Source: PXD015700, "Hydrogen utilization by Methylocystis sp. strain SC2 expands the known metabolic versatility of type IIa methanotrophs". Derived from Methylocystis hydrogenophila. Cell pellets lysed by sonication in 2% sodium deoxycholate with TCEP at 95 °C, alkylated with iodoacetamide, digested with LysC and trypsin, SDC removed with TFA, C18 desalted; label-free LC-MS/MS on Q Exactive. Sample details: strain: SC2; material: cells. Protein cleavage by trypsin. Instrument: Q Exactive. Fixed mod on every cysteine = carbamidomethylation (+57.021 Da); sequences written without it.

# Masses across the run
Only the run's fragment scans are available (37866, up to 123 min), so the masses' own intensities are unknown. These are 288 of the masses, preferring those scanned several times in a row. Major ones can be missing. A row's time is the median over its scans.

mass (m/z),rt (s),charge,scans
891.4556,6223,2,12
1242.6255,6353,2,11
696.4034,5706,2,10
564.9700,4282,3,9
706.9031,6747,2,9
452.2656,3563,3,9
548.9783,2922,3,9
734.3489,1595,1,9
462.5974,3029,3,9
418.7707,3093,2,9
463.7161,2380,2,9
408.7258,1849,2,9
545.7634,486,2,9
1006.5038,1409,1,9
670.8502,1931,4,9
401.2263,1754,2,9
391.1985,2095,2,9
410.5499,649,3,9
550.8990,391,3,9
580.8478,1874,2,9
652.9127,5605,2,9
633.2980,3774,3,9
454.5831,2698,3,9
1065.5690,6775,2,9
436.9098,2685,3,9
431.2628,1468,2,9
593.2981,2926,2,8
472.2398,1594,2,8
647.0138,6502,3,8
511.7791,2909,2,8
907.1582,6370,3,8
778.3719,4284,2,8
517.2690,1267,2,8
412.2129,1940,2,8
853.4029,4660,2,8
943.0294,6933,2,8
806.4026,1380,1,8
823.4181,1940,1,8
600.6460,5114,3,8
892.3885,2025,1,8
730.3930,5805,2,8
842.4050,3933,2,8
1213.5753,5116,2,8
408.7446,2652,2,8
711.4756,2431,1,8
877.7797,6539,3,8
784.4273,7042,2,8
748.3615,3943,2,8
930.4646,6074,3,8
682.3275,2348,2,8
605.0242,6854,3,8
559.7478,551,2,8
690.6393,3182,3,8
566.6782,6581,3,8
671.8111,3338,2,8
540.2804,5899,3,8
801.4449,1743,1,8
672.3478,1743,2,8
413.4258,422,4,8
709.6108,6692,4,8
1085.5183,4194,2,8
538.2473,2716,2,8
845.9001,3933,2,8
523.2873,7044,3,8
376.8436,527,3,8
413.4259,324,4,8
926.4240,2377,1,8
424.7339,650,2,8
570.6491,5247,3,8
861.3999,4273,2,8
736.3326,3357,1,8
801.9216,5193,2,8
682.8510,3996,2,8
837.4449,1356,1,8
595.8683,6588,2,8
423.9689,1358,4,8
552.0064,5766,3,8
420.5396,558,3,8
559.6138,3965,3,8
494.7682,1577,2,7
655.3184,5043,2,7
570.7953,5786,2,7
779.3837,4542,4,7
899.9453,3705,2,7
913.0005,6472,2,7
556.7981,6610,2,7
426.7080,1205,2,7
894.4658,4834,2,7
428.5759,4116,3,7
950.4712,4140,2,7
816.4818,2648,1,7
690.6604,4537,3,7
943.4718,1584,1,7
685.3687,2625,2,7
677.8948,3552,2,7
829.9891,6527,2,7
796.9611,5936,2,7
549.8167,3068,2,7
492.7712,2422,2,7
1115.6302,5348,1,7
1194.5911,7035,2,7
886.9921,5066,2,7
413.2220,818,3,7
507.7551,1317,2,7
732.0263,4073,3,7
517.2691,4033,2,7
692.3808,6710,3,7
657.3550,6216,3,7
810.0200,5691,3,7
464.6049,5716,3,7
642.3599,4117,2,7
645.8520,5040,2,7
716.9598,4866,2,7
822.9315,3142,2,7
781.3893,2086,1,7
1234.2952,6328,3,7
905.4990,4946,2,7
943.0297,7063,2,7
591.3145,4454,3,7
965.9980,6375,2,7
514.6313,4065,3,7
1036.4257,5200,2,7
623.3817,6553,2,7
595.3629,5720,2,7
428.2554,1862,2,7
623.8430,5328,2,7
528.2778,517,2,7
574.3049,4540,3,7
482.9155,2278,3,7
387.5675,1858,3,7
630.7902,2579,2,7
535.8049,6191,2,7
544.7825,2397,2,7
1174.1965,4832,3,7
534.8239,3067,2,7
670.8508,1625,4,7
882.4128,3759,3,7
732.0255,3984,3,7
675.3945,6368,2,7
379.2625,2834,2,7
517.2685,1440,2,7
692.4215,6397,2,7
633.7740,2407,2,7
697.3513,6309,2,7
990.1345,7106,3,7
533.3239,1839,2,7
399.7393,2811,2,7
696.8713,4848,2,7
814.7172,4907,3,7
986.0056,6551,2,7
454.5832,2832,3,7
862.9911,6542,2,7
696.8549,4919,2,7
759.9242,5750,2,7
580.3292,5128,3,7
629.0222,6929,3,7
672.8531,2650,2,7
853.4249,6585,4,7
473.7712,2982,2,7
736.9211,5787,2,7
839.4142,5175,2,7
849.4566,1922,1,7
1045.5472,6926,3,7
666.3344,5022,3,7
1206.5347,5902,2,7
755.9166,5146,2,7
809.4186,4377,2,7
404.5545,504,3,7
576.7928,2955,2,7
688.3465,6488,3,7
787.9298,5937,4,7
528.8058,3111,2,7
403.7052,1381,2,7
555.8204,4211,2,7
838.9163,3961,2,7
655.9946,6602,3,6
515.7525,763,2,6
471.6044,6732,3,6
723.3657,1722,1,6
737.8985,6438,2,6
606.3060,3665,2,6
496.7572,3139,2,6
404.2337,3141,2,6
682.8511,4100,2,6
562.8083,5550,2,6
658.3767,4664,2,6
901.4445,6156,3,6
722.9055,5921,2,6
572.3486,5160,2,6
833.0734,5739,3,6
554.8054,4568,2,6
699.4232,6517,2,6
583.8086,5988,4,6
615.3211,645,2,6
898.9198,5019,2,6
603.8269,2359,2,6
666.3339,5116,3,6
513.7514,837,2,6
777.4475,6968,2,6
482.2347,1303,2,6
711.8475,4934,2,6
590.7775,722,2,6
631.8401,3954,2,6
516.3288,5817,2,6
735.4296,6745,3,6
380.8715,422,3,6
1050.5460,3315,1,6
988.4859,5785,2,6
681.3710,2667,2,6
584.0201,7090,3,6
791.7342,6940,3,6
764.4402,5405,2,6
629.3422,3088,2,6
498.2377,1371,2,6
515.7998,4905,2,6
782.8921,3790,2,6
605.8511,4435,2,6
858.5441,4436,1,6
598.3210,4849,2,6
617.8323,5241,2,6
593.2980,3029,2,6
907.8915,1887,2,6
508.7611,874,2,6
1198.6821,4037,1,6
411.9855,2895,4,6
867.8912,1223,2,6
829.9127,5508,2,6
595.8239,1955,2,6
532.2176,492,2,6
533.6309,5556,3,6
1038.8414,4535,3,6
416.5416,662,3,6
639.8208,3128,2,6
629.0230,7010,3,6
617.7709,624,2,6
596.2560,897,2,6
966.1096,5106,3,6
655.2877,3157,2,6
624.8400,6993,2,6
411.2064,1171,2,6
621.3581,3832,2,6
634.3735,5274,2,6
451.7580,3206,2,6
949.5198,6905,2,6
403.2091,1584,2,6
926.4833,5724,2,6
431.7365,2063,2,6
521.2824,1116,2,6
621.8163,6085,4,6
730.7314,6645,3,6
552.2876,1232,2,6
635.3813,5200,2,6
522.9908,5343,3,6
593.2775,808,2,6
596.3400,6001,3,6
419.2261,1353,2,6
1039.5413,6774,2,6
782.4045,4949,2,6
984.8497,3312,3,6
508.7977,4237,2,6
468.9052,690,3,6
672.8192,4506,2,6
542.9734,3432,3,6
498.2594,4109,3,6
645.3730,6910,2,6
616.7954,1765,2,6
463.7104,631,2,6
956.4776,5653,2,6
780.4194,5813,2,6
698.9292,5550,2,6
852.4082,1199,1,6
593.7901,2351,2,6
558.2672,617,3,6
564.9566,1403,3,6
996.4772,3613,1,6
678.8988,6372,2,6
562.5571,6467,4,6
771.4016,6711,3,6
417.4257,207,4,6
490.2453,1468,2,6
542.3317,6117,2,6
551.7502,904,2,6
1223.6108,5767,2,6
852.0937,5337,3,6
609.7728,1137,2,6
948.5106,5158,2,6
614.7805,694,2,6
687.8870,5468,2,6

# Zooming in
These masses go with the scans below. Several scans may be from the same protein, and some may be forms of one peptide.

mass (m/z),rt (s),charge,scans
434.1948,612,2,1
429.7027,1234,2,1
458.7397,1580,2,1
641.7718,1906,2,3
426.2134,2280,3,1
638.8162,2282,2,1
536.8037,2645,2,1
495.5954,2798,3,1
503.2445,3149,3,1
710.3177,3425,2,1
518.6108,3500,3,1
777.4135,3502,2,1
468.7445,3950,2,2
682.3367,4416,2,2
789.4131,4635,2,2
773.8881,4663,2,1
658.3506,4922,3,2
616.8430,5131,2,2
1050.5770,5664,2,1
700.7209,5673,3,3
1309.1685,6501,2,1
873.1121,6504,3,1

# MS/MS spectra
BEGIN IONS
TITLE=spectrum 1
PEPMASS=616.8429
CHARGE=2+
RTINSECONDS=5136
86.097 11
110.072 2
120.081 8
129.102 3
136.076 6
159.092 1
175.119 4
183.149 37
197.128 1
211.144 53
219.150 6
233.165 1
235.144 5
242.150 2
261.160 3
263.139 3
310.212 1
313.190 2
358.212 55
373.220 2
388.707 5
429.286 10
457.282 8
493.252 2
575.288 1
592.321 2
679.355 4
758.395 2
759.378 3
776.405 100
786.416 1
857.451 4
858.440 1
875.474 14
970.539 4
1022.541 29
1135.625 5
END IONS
Fragment annotation: 175.12 -> y1 +R, 493.25 -> y4 +GNF, 592.32 -> y5 +V, 679.36 -> y6 +S, 776.41 -> y7 +P, 388.71 -> y7(2+), 875.47 -> y8 +V, 1022.54 -> y9 +F, 1135.63 -> y10 +L, 211.14 -> b2 +PL, 358.21 -> b3 +F, 457.28 -> b4 +V, 758.40 -> y7-H2O, 759.38 -> y7-NH3, 858.44 -> y8-NH3, 183.15 -> a2, 429.29 -> a4, 197.13 -> int VP, 233.17 -> int LF-CO, 261.16 -> int LF, 86.10 -> imm. L/I, 120.08 -> imm. F
Likeliest peptide: PLFVPSVGNFR 99%
Protein: N-acetyl-gamma-glutamyl-phosphate reductase (argC, A0A3G8M4K8, Methylocystis rosea)

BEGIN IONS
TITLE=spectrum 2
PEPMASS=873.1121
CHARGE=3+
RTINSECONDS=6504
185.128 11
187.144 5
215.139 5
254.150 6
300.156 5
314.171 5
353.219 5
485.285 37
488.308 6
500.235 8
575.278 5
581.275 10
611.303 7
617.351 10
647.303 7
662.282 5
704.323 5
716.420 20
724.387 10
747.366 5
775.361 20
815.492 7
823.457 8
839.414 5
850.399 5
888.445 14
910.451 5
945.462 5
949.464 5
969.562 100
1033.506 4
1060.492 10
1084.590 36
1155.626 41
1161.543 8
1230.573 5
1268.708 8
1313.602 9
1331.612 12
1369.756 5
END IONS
Fragment annotation: 488.31 -> y4, 617.35 -> y5 +E, 716.42 -> y6 +V, 815.49 -> y7 +V, 969.56 -> y9 +PG, 485.29 -> y9(2+), 1084.59 -> y10 +D, 1155.63 -> y11 +A, 1268.71 -> y12 +L, 1369.76 -> y13 +T, 185.13 -> b2 +IA, 314.17 -> b3 +E, 500.24 -> b5 +GE, 647.30 -> b6 +F, 704.32 -> b7 +G, 775.36 -> b8 +A, 888.45 -> b9 +L, 945.46 -> b10 +G, 1060.49 -> b11 +D, 1161.54 -> b12 +T, 1230.57 -> b13-H2O, 1331.61 -> b14-H2O, 747.37 -> a8, 187.14 -> int TL-CO, 215.14 -> int TL, 254.15 -> int PGV, 300.16 -> int LAD, 353.22 -> int PGVV, 611.30 -> int PGVVEE
Likeliest peptide: IAEGEFGALGDTSTLADPGVVEELVK 99%
Protein: Acetyl-coenzyme A synthetase (acs, A0ABX6EJQ9, Methylocystis rosea)

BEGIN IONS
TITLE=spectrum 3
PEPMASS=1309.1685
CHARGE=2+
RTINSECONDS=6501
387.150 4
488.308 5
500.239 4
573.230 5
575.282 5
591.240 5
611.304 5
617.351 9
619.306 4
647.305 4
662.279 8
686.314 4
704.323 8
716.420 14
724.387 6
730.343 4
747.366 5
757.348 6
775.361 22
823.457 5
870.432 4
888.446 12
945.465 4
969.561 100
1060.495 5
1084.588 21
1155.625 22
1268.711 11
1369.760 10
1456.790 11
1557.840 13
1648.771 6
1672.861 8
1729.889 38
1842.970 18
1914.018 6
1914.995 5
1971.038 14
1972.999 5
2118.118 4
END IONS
Same neutral mass as scan 2, at another charge and at about the same time. Shared peaks include that scan's y4, y5, y6, y9, y10, y11, y12 and y13.
Fragment annotation: 488.31 -> y4, 617.35 -> y5 +E, 716.42 -> y6 +V, 969.56 -> y9 +PGV, 1084.59 -> y10 +D, 1155.63 -> y11 +A, 1268.71 -> y12 +L, 1369.76 -> y13 +T, 1456.79 -> y14 +S, 1557.84 -> y15 +T, 1672.86 -> y16 +D, 1729.89 -> y17 +G, 1842.97 -> y18 +L, 1914.02 -> y19 +A, 1971.04 -> y20 +G, 500.24 -> b5, 647.31 -> b6 +F, 704.32 -> b7 +G, 775.36 -> b8 +A, 888.45 -> b9 +L, 945.47 -> b10 +G, 1060.50 -> b11 +D, 1648.77 -> b17, 686.31 -> b7-H2O, 757.35 -> b8-H2O, 870.43 -> b9-H2O, 619.31 -> a6, 747.37 -> a8, 387.15 -> int AEGE, 611.30 -> int PGVVEE
Likeliest peptide: IAEGEFGALGDTSTLADPGVVEELVK 99%
Protein: Acetyl-coenzyme A synthetase (acs, A0ABX6EJQ9, Methylocystis rosea)

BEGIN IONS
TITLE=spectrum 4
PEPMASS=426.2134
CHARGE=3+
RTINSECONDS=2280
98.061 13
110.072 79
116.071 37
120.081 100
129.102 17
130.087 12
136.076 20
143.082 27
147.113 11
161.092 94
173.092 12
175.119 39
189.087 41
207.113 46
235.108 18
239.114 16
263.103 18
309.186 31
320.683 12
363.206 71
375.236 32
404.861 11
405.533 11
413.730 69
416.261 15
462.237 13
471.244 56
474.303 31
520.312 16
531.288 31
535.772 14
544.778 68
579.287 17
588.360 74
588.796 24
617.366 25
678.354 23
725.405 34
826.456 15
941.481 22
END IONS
Fragment annotation: 175.12 -> y1 +R, 375.24 -> y3 +SI, 474.30 -> y4 +V, 725.41 -> y6 +HN, 363.21 -> y6(2+), 826.46 -> y7 +T, 413.73 -> y7(2+), 941.48 -> y8 +D, 471.24 -> y8(2+), 544.78 -> y9(2+) +F, 189.09 -> b2 +TS, 462.24 -> y8-H2O(2+), 535.77 -> y9-H2O(2+), 579.29 -> y10-H2O(2+), 161.09 -> a2, 207.11 -> int SF-CO, 235.11 -> int SF, 239.11 -> int TH, 263.10 -> int FD, 110.07 -> imm. H, 120.08 -> imm. F
Likeliest peptide: TSFDTHNVSIR 99%
Protein: Acetyl-coenzyme A synthetase (acs, A0ABX6EJQ9, Methylocystis rosea)

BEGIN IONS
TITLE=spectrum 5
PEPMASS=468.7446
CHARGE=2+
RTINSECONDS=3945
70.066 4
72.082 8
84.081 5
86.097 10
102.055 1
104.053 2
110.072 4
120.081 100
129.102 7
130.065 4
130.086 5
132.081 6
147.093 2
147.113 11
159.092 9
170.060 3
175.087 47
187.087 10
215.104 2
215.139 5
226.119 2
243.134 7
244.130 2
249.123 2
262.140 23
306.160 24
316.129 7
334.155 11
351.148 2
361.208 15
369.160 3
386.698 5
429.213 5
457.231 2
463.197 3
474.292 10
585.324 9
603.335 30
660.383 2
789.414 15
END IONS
Fragment annotation: 147.11 -> y1 +K, 262.14 -> y2 +D, 361.21 -> y3 +V, 474.29 -> y4 +I, 603.34 -> y5 +E, 789.41 -> y6 +W, 334.16 -> b2 +FW, 463.20 -> b3 +E, 129.10 -> y1-H2O, 130.09 -> y1-NH3, 244.13 -> y2-H2O, 585.32 -> y5-H2O, 386.70 -> y6-NH3(2+), 306.16 -> a2, 215.10 -> int VD, 215.14 -> int EI-CO, 243.13 -> int EI, 316.13 -> int WE, 429.21 -> int WEI, 457.23 -> int EIVD, 72.08 -> imm. V, 84.08 -> imm. K-NH3, 86.10 -> imm. L/I, 102.06 -> imm. E, 120.08 -> imm. F, 159.09 -> imm. W
Likeliest peptide: FWEIVDK 99%
Protein: Acetyl-coenzyme A synthetase (acs, A0ABX6EJQ9, Methylocystis rosea)

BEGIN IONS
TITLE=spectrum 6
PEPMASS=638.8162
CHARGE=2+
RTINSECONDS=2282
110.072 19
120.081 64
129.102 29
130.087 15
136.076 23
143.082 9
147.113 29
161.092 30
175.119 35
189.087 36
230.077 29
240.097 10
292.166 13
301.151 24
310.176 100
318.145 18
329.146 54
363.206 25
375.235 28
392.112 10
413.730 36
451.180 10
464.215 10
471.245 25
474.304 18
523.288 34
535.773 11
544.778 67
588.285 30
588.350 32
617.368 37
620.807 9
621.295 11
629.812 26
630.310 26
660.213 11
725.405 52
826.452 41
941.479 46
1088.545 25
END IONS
The same neutral mass as scan 4, in a different charge state and at about the same time. Shared peaks include that scan's y4, y6, y6(2+), y7, y7(2+), y8, y8(2+) and y9(2+).
Fragment annotation: 175.12 -> y1 +R, 375.24 -> y3 +SI, 474.30 -> y4 +V, 588.35 -> y5 +N, 725.41 -> y6 +H, 363.21 -> y6(2+), 826.45 -> y7 +T, 413.73 -> y7(2+), 941.48 -> y8 +D, 471.25 -> y8(2+), 1088.55 -> y9 +F, 544.78 -> y9(2+), 189.09 -> b2 +TS, 451.18 -> b4 +FD, 535.77 -> y9-H2O(2+), 318.15 -> b3-H2O, 161.09 -> a2, 629.81 -> parent-H2O(2+), 630.31 -> parent-NH3(2+), 301.15 -> int NVS, 110.07 -> imm. H, 120.08 -> imm. F
Likeliest peptide: TSFDTHNVSIR 99%
Protein: Acetyl-coenzyme A synthetase (acs, A0ABX6EJQ9, Methylocystis rosea)

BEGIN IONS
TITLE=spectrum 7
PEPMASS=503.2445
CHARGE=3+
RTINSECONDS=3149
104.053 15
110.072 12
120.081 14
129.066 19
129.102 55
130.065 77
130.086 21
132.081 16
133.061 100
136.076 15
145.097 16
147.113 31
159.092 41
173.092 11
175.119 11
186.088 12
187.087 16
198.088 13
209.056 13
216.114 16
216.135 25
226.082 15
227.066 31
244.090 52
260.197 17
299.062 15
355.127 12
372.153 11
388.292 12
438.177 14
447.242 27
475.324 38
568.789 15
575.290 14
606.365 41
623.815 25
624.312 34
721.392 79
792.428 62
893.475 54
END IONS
Fragment annotation: 147.11 -> y1 +K, 260.20 -> y2 +I, 388.29 -> y3 +K, 475.32 -> y4 +S, 606.37 -> y5 +M, 721.39 -> y6 +D, 792.43 -> y7 +A, 893.48 -> y8 +T, 447.24 -> y8(2+), 568.79 -> y10(2+) +GW, 244.09 -> b2 +DQ, 372.15 -> b3 +Q, 129.10 -> y1-H2O, 130.09 -> y1-NH3, 623.82 -> y11-H2O(2+), 624.31 -> y11-NH3(2+), 226.08 -> b2-H2O, 227.07 -> b2-NH3, 355.13 -> b3-NH3, 145.10 -> int TA-CO, 173.09 -> int TA, 186.09 -> int QG, 216.14 -> int SK, 104.05 -> imm. M, 159.09 -> imm. W
Likeliest peptide: DQQGWTADMSKIK 99%
Protein: Uncharacterized protein (F7D13_09185, A0ABX6EHM9, Methylocystis rosea)

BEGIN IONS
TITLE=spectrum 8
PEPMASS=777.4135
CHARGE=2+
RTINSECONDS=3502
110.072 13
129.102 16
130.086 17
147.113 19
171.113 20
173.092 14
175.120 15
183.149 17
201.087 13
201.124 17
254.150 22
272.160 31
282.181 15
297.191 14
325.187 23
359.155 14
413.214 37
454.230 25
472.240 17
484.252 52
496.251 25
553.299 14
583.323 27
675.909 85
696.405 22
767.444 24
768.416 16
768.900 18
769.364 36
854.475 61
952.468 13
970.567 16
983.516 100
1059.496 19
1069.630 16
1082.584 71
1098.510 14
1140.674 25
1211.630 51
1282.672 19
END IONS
Fragment annotation: 147.11 -> y1 +K, 413.21 -> y3 +HE, 484.25 -> y4 +A, 583.32 -> y5 +V, 696.41 -> y6 +L, 767.44 -> y7 +A, 854.48 -> y8 +S, 983.52 -> y9 +E, 1082.58 -> y10 +V, 1211.63 -> y11 +E, 1282.67 -> y12 +A, 171.11 -> b2 +LG, 272.16 -> b3 +T, 472.24 -> b5 +AE, 129.10 -> y1-H2O, 130.09 -> y1-NH3, 254.15 -> b3-H2O, 325.19 -> b4-H2O, 454.23 -> b5-H2O, 553.30 -> b6-H2O, 768.90 -> parent-NH3(2+), 173.09 -> int TA, 201.09 -> int AE, 359.16 -> int GTAE, 110.07 -> imm. H
Likeliest peptide: LGTAEVESALVAHEK 99%
Protein: Acetyl-coenzyme A synthetase (acs, A0ABX6EJQ9, Methylocystis rosea)

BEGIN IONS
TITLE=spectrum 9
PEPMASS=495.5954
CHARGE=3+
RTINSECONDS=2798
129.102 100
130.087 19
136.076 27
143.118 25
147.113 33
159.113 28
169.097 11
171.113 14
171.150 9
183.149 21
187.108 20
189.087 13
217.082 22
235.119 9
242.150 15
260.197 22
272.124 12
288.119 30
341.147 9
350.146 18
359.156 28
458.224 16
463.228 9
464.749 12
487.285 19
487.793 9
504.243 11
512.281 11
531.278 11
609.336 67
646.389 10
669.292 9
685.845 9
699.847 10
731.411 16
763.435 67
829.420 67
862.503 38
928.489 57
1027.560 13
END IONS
Fragment annotation: 147.11 -> y1 +K, 260.20 -> y2 +I, 512.28 -> y4 +HD, 609.34 -> y5 +P, 829.42 -> y7 +GY, 928.49 -> y8 +V, 464.75 -> y8(2+), 1027.56 -> y9 +V, 187.11 -> b2 +VS, 458.22 -> b5 +EAA, 129.10 -> y1-H2O, 130.09 -> y1-NH3, 169.10 -> b2-H2O, 159.11 -> a2, 143.12 -> int AV-CO, 171.11 -> int AV, 189.09 -> int SE-CO, 217.08 -> int SE, 235.12 -> int PH, 242.15 -> int AAV, 272.12 -> int EAA, 288.12 -> int SEA, 350.15 -> int PHD, 359.16 -> int SEAA, 463.23 -> int PHDI, 136.08 -> imm. Y
Likeliest peptide: VSEAAVVGYPHDIK 75%; else VSEAAVVGYPHDLK 20%
The I/L forms fit the peaks equally well.
Protein: Acetyl-coenzyme A synthetase (acs, A0ABX6EJQ9, Methylocystis rosea)

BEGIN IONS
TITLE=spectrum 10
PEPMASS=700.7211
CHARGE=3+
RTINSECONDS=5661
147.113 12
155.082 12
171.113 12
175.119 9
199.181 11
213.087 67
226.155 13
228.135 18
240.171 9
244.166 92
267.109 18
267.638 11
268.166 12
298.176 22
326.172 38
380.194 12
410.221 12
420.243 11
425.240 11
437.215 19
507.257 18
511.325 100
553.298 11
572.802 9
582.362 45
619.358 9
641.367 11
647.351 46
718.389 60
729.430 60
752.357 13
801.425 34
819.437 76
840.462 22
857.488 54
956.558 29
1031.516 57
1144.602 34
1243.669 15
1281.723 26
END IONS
Fragment annotation: 147.11 -> y1 +K, 244.17 -> y2 +P, 511.33 -> y5 +PGL, 582.36 -> y6 +A, 729.43 -> y7 +F, 857.49 -> y8 +Q, 956.56 -> y9 +V, 1281.72 -> y12 +PDI, 641.37 -> y12(2+), 267.11 -> b2 +HE, 380.19 -> b3 +I, 437.22 -> b4 +G, 267.64 -> b5(2+) +P, 647.35 -> b6 +I, 718.39 -> b7 +A, 819.44 -> b8 +T, 410.22 -> b8(2+), 1031.52 -> b10 +PD, 1144.60 -> b11 +I, 572.80 -> b11(2+), 1243.67 -> b12 +V, 226.16 -> y2-H2O, 840.46 -> y8-NH3, 801.43 -> b8-H2O, 507.26 -> b10-H2O(2+), 619.36 -> a6, 155.08 -> int GP, 171.11 -> int IG, 213.09 -> int PD, 228.14 -> int VQ, 268.17 -> int IGP, 326.17 -> int PDI, 425.24 -> int PDIV, 553.30 -> int PDIVQ
Likeliest peptide: HEIGPIATPDIVQFAPGLPK 99%
Protein: Acetyl-coenzyme A synthetase (acs, A0ABX6EJQ9, Methylocystis rosea)

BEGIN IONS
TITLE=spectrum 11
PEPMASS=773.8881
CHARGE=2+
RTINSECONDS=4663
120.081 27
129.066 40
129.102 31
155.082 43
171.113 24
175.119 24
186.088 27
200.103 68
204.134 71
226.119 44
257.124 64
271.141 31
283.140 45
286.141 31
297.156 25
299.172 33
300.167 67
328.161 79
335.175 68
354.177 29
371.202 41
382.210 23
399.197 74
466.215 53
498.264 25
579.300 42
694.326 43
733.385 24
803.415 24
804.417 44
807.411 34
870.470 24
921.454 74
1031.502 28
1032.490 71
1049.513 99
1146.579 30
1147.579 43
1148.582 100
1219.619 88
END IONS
Fragment annotation: 204.13 -> y2 +GK, 335.18 -> y3 +M, 466.22 -> y4 +M, 579.30 -> y5 +L, 694.33 -> y6 +D, 807.41 -> y7 +L, 921.45 -> y8 +N, 1049.51 -> y9 +Q, 1148.58 -> y10 +V, 1219.62 -> y11 +A, 129.07 -> b2 +GA, 200.10 -> b3 +A, 257.12 -> b4 +G, 328.16 -> b5 +A, 399.20 -> b6 +A, 498.26 -> b7 +V, 129.10 -> y1-H2O, 1031.50 -> y9-H2O, 1032.49 -> y9-NH3, 300.17 -> a5, 371.20 -> a6, 171.11 -> int AV, 271.14 -> int AAGA, 299.17 -> int AVQ
Likeliest peptide: GAAGAAVQNLDLMMGK 99%
Protein: N-acetyl-gamma-glutamyl-phosphate reductase (argC, A0A3G8M4K8, Methylocystis rosea)

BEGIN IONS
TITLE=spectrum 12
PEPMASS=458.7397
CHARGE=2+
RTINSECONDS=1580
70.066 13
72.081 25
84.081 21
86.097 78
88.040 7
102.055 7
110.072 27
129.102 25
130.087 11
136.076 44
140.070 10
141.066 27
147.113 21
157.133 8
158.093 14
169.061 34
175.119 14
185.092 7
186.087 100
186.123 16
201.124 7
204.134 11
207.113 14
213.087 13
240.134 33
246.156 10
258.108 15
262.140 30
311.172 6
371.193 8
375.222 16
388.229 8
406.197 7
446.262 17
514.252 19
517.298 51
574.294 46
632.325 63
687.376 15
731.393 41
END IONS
Fragment annotation: 147.11 -> y1 +K, 262.14 -> y2 +D, 375.22 -> y3 +L, 446.26 -> y4 +A, 517.30 -> y5 +A, 632.33 -> y6 +D, 731.39 -> y7 +V, 186.09 -> b2 +AN, 129.10 -> y1-H2O, 130.09 -> y1-NH3, 169.06 -> b2-NH3, 158.09 -> a2, 258.11 -> int DAA, 371.19 -> int DAAL, 72.08 -> imm. V, 84.08 -> imm. K-NH3, 86.10 -> imm. L/I, 88.04 -> imm. D
Likeliest peptide: ANVDAALDK 99%
Protein: Acetyl-coenzyme A synthetase (acs, A0ABX6EJQ9, Methylocystis rosea)

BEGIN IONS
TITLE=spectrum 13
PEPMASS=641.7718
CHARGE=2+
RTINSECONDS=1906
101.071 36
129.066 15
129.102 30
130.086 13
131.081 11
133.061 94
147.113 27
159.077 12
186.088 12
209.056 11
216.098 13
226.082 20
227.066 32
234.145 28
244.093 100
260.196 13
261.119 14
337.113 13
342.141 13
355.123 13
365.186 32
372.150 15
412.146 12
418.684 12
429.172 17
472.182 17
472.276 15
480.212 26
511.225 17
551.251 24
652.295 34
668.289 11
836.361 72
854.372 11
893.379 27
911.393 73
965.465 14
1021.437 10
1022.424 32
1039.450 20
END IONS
Compared with scan 7, the neutral mass is about 225.18 Da lighter. Recurring here: that scan's b2, b3 and y1.
Fragment annotation: 147.11 -> y1 +K, 234.15 -> y2 +S, 365.19 -> y3 +M, 480.21 -> y4 +D, 551.25 -> y5 +A, 652.30 -> y6 +T, 854.37 -> y7 +W(+15.99), 911.39 -> y8 +G, 1039.45 -> y9 +Q, 244.09 -> b2 +DQ, 372.15 -> b3 +Q, 429.17 -> b4 +G, 129.10 -> y1-H2O, 130.09 -> y1-NH3, 836.36 -> y7-H2O, 418.68 -> y7-H2O(2+), 893.38 -> y8-H2O, 1021.44 -> y9-H2O, 1022.42 -> y9-NH3, 511.23 -> y9-H2O(2+), 226.08 -> b2-H2O, 227.07 -> b2-NH3, 355.12 -> b3-NH3, 412.15 -> b4-NH3, 216.10 -> a2, 186.09 -> int QG, 101.07 -> imm. Q
Likeliest peptide: DQQGW(+15.99)TADMSK 98%
Protein: Uncharacterized protein (F7D13_09185, A0ABX6EHM9, Methylocystis rosea)

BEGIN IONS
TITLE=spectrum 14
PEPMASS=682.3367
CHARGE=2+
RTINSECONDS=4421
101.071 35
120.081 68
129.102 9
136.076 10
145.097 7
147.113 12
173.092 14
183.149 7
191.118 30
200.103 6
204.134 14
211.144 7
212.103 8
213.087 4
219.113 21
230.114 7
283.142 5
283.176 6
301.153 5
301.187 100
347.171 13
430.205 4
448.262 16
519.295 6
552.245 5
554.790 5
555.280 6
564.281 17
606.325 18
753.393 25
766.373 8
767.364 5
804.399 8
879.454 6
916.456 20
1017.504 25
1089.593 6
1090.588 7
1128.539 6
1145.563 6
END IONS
Fragment annotation: 147.11 -> y1 +K, 204.13 -> y2 +G, 301.19 -> y3 +P, 519.30 -> y5 +AF, 606.33 -> y6 +S, 753.39 -> y7 +F, 916.46 -> y8 +Y, 1017.50 -> y9 +T, 1145.56 -> y10 +Q, 219.11 -> b2 +FA, 347.17 -> b3 +Q, 129.10 -> y1-H2O, 283.18 -> y3-H2O, 1128.54 -> y10-NH3, 564.28 -> y10-H2O(2+), 430.21 -> b4-H2O, 191.12 -> a2, 200.10 -> int AQ, 212.10 -> int QT-H2O, 230.11 -> int QT, 283.14 -> int AQT-H2O, 301.15 -> int AQT, 101.07 -> imm. Q, 120.08 -> imm. F, 136.08 -> imm. Y
Likeliest peptide: FAQTYFSAFPGK 99%
Protein: Acetyl-coenzyme A synthetase (acs, A0ABX6EJQ9, Methylocystis rosea)

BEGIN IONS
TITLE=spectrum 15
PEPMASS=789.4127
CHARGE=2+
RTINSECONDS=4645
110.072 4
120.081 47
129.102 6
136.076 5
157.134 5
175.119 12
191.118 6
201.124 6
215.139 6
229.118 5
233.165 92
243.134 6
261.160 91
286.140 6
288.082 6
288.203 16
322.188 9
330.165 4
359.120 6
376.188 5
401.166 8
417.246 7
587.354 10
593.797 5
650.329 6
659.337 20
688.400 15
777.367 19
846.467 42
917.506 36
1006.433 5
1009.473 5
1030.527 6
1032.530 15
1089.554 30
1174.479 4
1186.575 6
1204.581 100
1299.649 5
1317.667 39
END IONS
Fragment annotation: 175.12 -> y1 +R, 288.20 -> y2 +I, 417.25 -> y3 +E, 587.35 -> y5 +GL, 688.40 -> y6 +T, 846.47 -> y8 +GT, 917.51 -> y9 +A, 1032.53 -> y10 +D, 1089.55 -> y11 +G, 1204.58 -> y12 +D, 1317.67 -> y13 +I, 659.34 -> y13(2+), 261.16 -> b2 +IF, 1186.58 -> y12-H2O, 1299.65 -> y13-H2O, 650.33 -> y13-H2O(2+), 233.17 -> a2, 201.12 -> int ID-CO, 215.14 -> int LE-CO, 229.12 -> int ID, 243.13 -> int LE, 286.14 -> int IDG, 288.08 -> int DGD, 359.12 -> int DGDA, 376.19 -> int FID, 401.17 -> int IDGD, 120.08 -> imm. F
Likeliest peptide: IFIDGDAGTTGLEIR 99%
Protein: N-acetyl-gamma-glutamyl-phosphate reductase (argC, A0A3G8M4K8, Methylocystis rosea)

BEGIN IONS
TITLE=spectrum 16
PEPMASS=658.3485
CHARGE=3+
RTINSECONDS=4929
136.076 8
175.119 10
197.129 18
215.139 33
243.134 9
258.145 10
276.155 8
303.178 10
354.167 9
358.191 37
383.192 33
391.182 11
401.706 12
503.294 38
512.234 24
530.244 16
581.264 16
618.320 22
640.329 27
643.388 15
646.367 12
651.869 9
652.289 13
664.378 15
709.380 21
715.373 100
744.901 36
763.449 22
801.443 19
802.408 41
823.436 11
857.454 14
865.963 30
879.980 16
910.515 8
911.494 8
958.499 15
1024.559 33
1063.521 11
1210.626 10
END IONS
Fragment annotation: 175.12 -> y1 +R, 303.18 -> y3 +AG, 503.29 -> y5 +SL, 618.32 -> y6 +D, 715.37 -> y7 +P, 358.19 -> y7(2+), 802.41 -> y8 +S, 401.71 -> y8(2+), 1063.52 -> y11 +GGF, 664.38 -> b7, 763.45 -> b8 +V, 910.52 -> b9 +F, 1024.56 -> b11 +GG, 646.37 -> b7-H2O
Likeliest peptide: IGAVHSVVFGGFSPDSLAGR 99%
Protein: Acetyl-coenzyme A synthetase (acs, A0ABX6EJQ9, Methylocystis rosea)

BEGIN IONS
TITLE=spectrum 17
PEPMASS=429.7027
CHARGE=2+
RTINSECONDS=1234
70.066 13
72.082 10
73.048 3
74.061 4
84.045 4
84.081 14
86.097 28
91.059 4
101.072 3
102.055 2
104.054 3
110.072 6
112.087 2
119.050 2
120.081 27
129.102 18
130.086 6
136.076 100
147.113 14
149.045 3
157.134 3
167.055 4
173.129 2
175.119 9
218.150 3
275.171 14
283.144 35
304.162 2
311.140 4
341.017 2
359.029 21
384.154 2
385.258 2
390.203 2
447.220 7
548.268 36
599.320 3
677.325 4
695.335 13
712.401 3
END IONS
Fragment annotation: 147.11 -> y1 +K, 218.15 -> y2 +A, 275.17 -> y3 +G, 390.20 -> y4 +D, 447.22 -> y5 +G, 548.27 -> y6 +T, 695.34 -> y7 +F, 311.14 -> b2 +YF, 129.10 -> y1-H2O, 130.09 -> y1-NH3, 677.33 -> y7-H2O, 283.14 -> a2, 74.06 -> imm. T, 84.08 -> imm. K-NH3, 120.08 -> imm. F, 136.08 -> imm. Y
Likeliest peptide: YFTGDGAK 99%
Protein: Acetyl-coenzyme A synthetase (acs, A0ABX6EJQ9, Methylocystis rosea)

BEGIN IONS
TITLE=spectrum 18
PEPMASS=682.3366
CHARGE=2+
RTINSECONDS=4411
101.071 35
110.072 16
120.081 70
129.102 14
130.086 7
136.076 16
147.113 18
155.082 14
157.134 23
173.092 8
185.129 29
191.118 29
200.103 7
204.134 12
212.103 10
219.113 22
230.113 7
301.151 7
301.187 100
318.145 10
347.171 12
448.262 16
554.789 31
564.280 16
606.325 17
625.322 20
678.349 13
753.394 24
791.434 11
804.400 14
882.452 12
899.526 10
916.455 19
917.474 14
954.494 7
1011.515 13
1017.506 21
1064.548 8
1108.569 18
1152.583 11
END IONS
The same precursor as scan 14 and at about the same time. Recurring here: scan 14's b3, y1, y2, y3, y6, y7, y8 and y9.
Fragment annotation: 147.11 -> y1 +K, 204.13 -> y2 +G, 301.19 -> y3 +P, 606.33 -> y6 +SAF, 753.39 -> y7 +F, 916.46 -> y8 +Y, 1017.51 -> y9 +T, 219.11 -> b2 +FA, 347.17 -> b3 +Q, 129.10 -> y1-H2O, 130.09 -> y1-NH3, 564.28 -> y10-H2O(2+), 191.12 -> a2, 155.08 -> int PG, 200.10 -> int AQ, 212.10 -> int QT-H2O, 230.11 -> int QT, 301.15 -> int AQT, 101.07 -> imm. Q, 120.08 -> imm. F, 136.08 -> imm. Y
Likeliest peptide: FAQTYFSAFPGK 99%
Protein: Acetyl-coenzyme A synthetase (acs, A0ABX6EJQ9, Methylocystis rosea)

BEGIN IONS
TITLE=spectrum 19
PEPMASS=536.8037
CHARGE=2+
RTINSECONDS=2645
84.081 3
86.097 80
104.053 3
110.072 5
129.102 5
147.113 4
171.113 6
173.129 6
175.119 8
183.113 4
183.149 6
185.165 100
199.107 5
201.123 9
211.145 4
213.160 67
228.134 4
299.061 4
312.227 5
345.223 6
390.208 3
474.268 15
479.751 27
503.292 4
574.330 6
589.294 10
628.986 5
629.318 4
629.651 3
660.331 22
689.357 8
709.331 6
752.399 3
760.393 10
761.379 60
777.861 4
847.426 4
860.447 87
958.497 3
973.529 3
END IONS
Fragment annotation: 175.12 -> y1 +R, 345.22 -> y3 +GL, 474.27 -> y4 +E, 589.29 -> y5 +D, 660.33 -> y6 +A, 761.38 -> y7 +T, 860.45 -> y8 +V, 973.53 -> y9 +I, 213.16 -> b2 +VI, 312.23 -> b3 +V, 185.17 -> a2, 171.11 -> int GL, 173.13 -> int VT-CO, 183.11 -> int VT-H2O, 201.12 -> int VT, 86.10 -> imm. L/I
Likeliest peptide: VIVTADEGLR 99%
Protein: Acetyl-coenzyme A synthetase (acs, A0ABX6EJQ9, Methylocystis rosea)

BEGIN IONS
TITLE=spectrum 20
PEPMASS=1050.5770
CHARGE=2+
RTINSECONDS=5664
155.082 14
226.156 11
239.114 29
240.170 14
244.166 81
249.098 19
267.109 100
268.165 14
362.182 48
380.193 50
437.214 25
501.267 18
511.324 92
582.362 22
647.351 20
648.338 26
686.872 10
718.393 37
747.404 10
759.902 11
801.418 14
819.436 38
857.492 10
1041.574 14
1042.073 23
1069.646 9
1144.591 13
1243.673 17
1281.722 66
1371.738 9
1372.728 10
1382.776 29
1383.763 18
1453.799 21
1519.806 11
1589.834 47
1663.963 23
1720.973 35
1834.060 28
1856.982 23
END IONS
Same neutral mass as scan 10, in a different charge state and at about the same time. The peaks in common include that scan's b8, b11, b12, y2, y5, y6, y8 and y12.
Fragment annotation: 244.17 -> y2 +PK, 511.32 -> y5 +PGL, 582.36 -> y6 +A, 857.49 -> y8 +QF, 1069.65 -> y10 +IV, 1281.72 -> y12 +PD, 1382.78 -> y13 +T, 1453.80 -> y14 +A, 1663.96 -> y16 +PI, 1720.97 -> y17 +G, 1834.06 -> y18 +I, 267.11 -> b2 +HE, 380.19 -> b3 +I, 437.21 -> b4 +G, 647.35 -> b6 +PI, 718.39 -> b7 +A, 819.44 -> b8 +T, 1144.59 -> b11 +PDI, 1243.67 -> b12 +V, 1371.74 -> b13 +Q, 759.90 -> b14(2+) +F, 1589.83 -> b15 +A, 1856.98 -> b18 +PGL, 226.16 -> y2-H2O, 249.10 -> b2-H2O, 362.18 -> b3-H2O, 801.42 -> b8-H2O, 239.11 -> a2, 1041.57 -> parent-H2O(2+), 1042.07 -> parent-NH3(2+), 155.08 -> int GP, 268.17 -> int IGP
Likeliest peptide: HEIGPIATPDIVQFAPGLPK 99%
Protein: Acetyl-coenzyme A synthetase (acs, A0ABX6EJQ9, Methylocystis rosea)

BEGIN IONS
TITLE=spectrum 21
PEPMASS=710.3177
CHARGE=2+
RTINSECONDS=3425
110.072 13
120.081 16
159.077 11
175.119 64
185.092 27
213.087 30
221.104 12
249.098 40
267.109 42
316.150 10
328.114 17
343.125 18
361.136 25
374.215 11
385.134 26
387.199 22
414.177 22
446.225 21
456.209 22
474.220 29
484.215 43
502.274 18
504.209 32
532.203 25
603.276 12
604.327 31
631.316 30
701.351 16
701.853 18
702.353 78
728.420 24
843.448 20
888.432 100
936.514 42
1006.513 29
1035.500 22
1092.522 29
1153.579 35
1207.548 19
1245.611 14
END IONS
Fragment annotation: 175.12 -> y1 +R, 374.22 -> y3 +AQ, 502.27 -> y4 +Q, 631.32 -> y5 +E, 702.35 -> y6 +A, 888.43 -> y7 +W, 1035.50 -> y8 +F, 1092.52 -> y9 +G, 1207.55 -> y10 +D, 213.09 -> b2 +DP, 328.11 -> b3 +D, 385.13 -> b4 +G, 532.20 -> b5 +F, 185.09 -> a2, 504.21 -> a5, 120.08 -> imm. F
Likeliest peptide: DPDGFWAEQAQR 99%
Protein: Acetyl-coenzyme A synthetase (acs, A0ABX6EJQ9, Methylocystis rosea)
Apparently also in the isolation window: EHFYDGIVFHR, 2+, precursor 710.34. Ions: 267.11 -> b2, 414.18 -> b3, 728.42 -> y6, 843.45 -> y7, 1006.51 -> y8, 1153.58 -> y9

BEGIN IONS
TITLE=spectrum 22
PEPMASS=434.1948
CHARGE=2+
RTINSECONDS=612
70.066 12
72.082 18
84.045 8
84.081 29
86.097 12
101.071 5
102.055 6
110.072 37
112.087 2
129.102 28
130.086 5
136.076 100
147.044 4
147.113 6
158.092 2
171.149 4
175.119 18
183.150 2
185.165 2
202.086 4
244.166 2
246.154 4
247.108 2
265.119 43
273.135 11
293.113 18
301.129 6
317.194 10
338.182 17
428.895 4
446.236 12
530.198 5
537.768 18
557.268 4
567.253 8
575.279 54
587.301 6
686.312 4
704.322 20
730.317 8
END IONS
Fragment annotation: 175.12 -> y1 +R, 246.15 -> y2 +A, 317.19 -> y3 +A, 446.24 -> y4 +E, 575.28 -> y5 +E, 704.32 -> y6 +E, 293.11 -> b2 +YE, 158.09 -> y1-NH3, 557.27 -> y5-H2O, 686.31 -> y6-H2O, 265.12 -> a2, 84.05 -> imm. E-H2O, 102.06 -> imm. E, 112.09 -> imm. R-NH3, 136.08 -> imm. Y
Likeliest peptide: YEEEAAR 99%
Protein: Acetyl-coenzyme A synthetase (acs, A0ABX6EJQ9, Methylocystis rosea)

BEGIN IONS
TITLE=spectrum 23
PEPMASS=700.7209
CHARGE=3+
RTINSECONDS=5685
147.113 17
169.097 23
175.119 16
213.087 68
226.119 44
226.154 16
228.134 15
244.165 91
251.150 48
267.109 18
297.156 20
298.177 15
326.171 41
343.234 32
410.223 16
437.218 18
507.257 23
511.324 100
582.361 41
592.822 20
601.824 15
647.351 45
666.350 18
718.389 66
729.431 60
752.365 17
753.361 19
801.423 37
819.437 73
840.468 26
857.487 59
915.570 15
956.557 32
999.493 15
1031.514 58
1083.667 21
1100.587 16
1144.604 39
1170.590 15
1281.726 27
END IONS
Same precursor as scan 10 and at about the same time. The peaks in common include scan 10's y1, y2, y5, y6, y7, y8, y9 and y12.
Fragment annotation: 147.11 -> y1 +K, 244.17 -> y2 +P, 511.32 -> y5 +PGL, 582.36 -> y6 +A, 729.43 -> y7 +F, 857.49 -> y8 +Q, 956.56 -> y9 +V, 1281.73 -> y12 +PDI, 267.11 -> b2 +HE, 437.22 -> b4 +IG, 647.35 -> b6 +PI, 718.39 -> b7 +A, 819.44 -> b8 +T, 410.22 -> b8(2+), 1031.51 -> b10 +PD, 1144.60 -> b11 +I, 226.15 -> y2-H2O, 840.47 -> y8-NH3, 801.42 -> b8-H2O, 507.26 -> b10-H2O(2+), 169.10 -> int AP, 213.09 -> int PD, 226.12 -> int APG, 228.13 -> int VQ, 326.17 -> int PDI
Likeliest peptide: HEIGPIATPDIVQFAPGLPK 99%
Protein: Acetyl-coenzyme A synthetase (acs, A0ABX6EJQ9, Methylocystis rosea)

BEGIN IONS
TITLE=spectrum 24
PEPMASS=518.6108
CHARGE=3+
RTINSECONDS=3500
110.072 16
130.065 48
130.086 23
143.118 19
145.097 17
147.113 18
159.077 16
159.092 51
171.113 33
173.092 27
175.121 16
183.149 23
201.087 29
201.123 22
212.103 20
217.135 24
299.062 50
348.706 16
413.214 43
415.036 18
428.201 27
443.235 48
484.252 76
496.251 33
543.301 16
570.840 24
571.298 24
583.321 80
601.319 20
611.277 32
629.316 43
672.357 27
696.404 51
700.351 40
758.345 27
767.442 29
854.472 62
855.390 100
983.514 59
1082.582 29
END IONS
The same neutral mass as scan 8, at another charge and at about the same time. Shared peaks include that scan's y3, y4, y5, y6, y7, y8, y9 and y10.
Fragment annotation: 147.11 -> y1 +K, 413.21 -> y3 +HE, 484.25 -> y4 +A, 583.32 -> y5 +V, 696.40 -> y6 +L, 348.71 -> y6(2+), 767.44 -> y7 +A, 854.47 -> y8 +S, 983.51 -> y9 +E, 1082.58 -> y10 +V, 171.11 -> b2 +LG, 700.35 -> b7, 130.09 -> y1-NH3, 143.12 -> a2, 672.36 -> a7, 145.10 -> int TA-CO, 159.08 -> int GT, 173.09 -> int TA, 201.09 -> int AE, 110.07 -> imm. H
Likeliest peptide: LGTAEVESALVAHEK 99%
Protein: Acetyl-coenzyme A synthetase (acs, A0ABX6EJQ9, Methylocystis rosea)

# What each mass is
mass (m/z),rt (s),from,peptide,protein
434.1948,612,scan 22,YEEEAAR,acs
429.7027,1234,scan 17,YFTGDGAK,acs
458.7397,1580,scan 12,ANVDAALDK,acs
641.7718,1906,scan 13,DQQGW(+15.99)TADMSK,Uncharacterized protein (A0ABX6EHM9)
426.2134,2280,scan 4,TSFDTHNVSIR,acs
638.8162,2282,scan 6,TSFDTHNVSIR,acs
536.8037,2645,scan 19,VIVTADEGLR,acs
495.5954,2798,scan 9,VSEAAVVGYPHDIK (I or L uncertain),acs
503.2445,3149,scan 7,DQQGWTADMSKIK,Uncharacterized protein (A0ABX6EHM9)
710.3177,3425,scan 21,DPDGFWAEQAQR,acs
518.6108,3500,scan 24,LGTAEVESALVAHEK,acs
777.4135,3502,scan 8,LGTAEVESALVAHEK,acs
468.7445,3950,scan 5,FWEIVDK,acs
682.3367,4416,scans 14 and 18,FAQTYFSAFPGK,acs
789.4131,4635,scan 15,IFIDGDAGTTGLEIR,argC
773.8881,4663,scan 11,GAAGAAVQNLDLMMGK,argC
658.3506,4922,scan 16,IGAVHSVVFGGFSPDSLAGR,acs
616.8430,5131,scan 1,PLFVPSVGNFR,argC
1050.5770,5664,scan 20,HEIGPIATPDIVQFAPGLPK,acs
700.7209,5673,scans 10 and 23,HEIGPIATPDIVQFAPGLPK,acs
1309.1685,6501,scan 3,IAEGEFGALGDTSTLADPGVVEELVK,acs
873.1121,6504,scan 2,IAEGEFGALGDTSTLADPGVVEELVK,acs

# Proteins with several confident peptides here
- Scans 1, 11 and 15: 3 peptides of N-acetyl-gamma-glutamyl-phosphate reductase (argC, A0A3G8M4K8, Methylocystis rosea). These scans cover residues 10-24, 200-210 and 294-309 of its 315 residues.
- Scans 2, 3, 4, 5, 6, 8, 9, 10, 12, 14, 16, 17, 18, 19, 20, 21, 22, 23 and 24: 13 peptides of Acetyl-coenzyme A synthetase (acs, A0ABX6EJQ9, Methylocystis rosea). These scans cover residues 33-44, 57-67, 154-173, 181-190, 199-207, 233-239, 338-344, 480-499, 523-551, 581-600 and 614-639 of its 644 residues.
- Scans 7 and 13: 2 peptides of Uncharacterized protein (F7D13_09185, A0ABX6EHM9, Methylocystis rosea). These scans cover residues 62-74 of its 93 residues.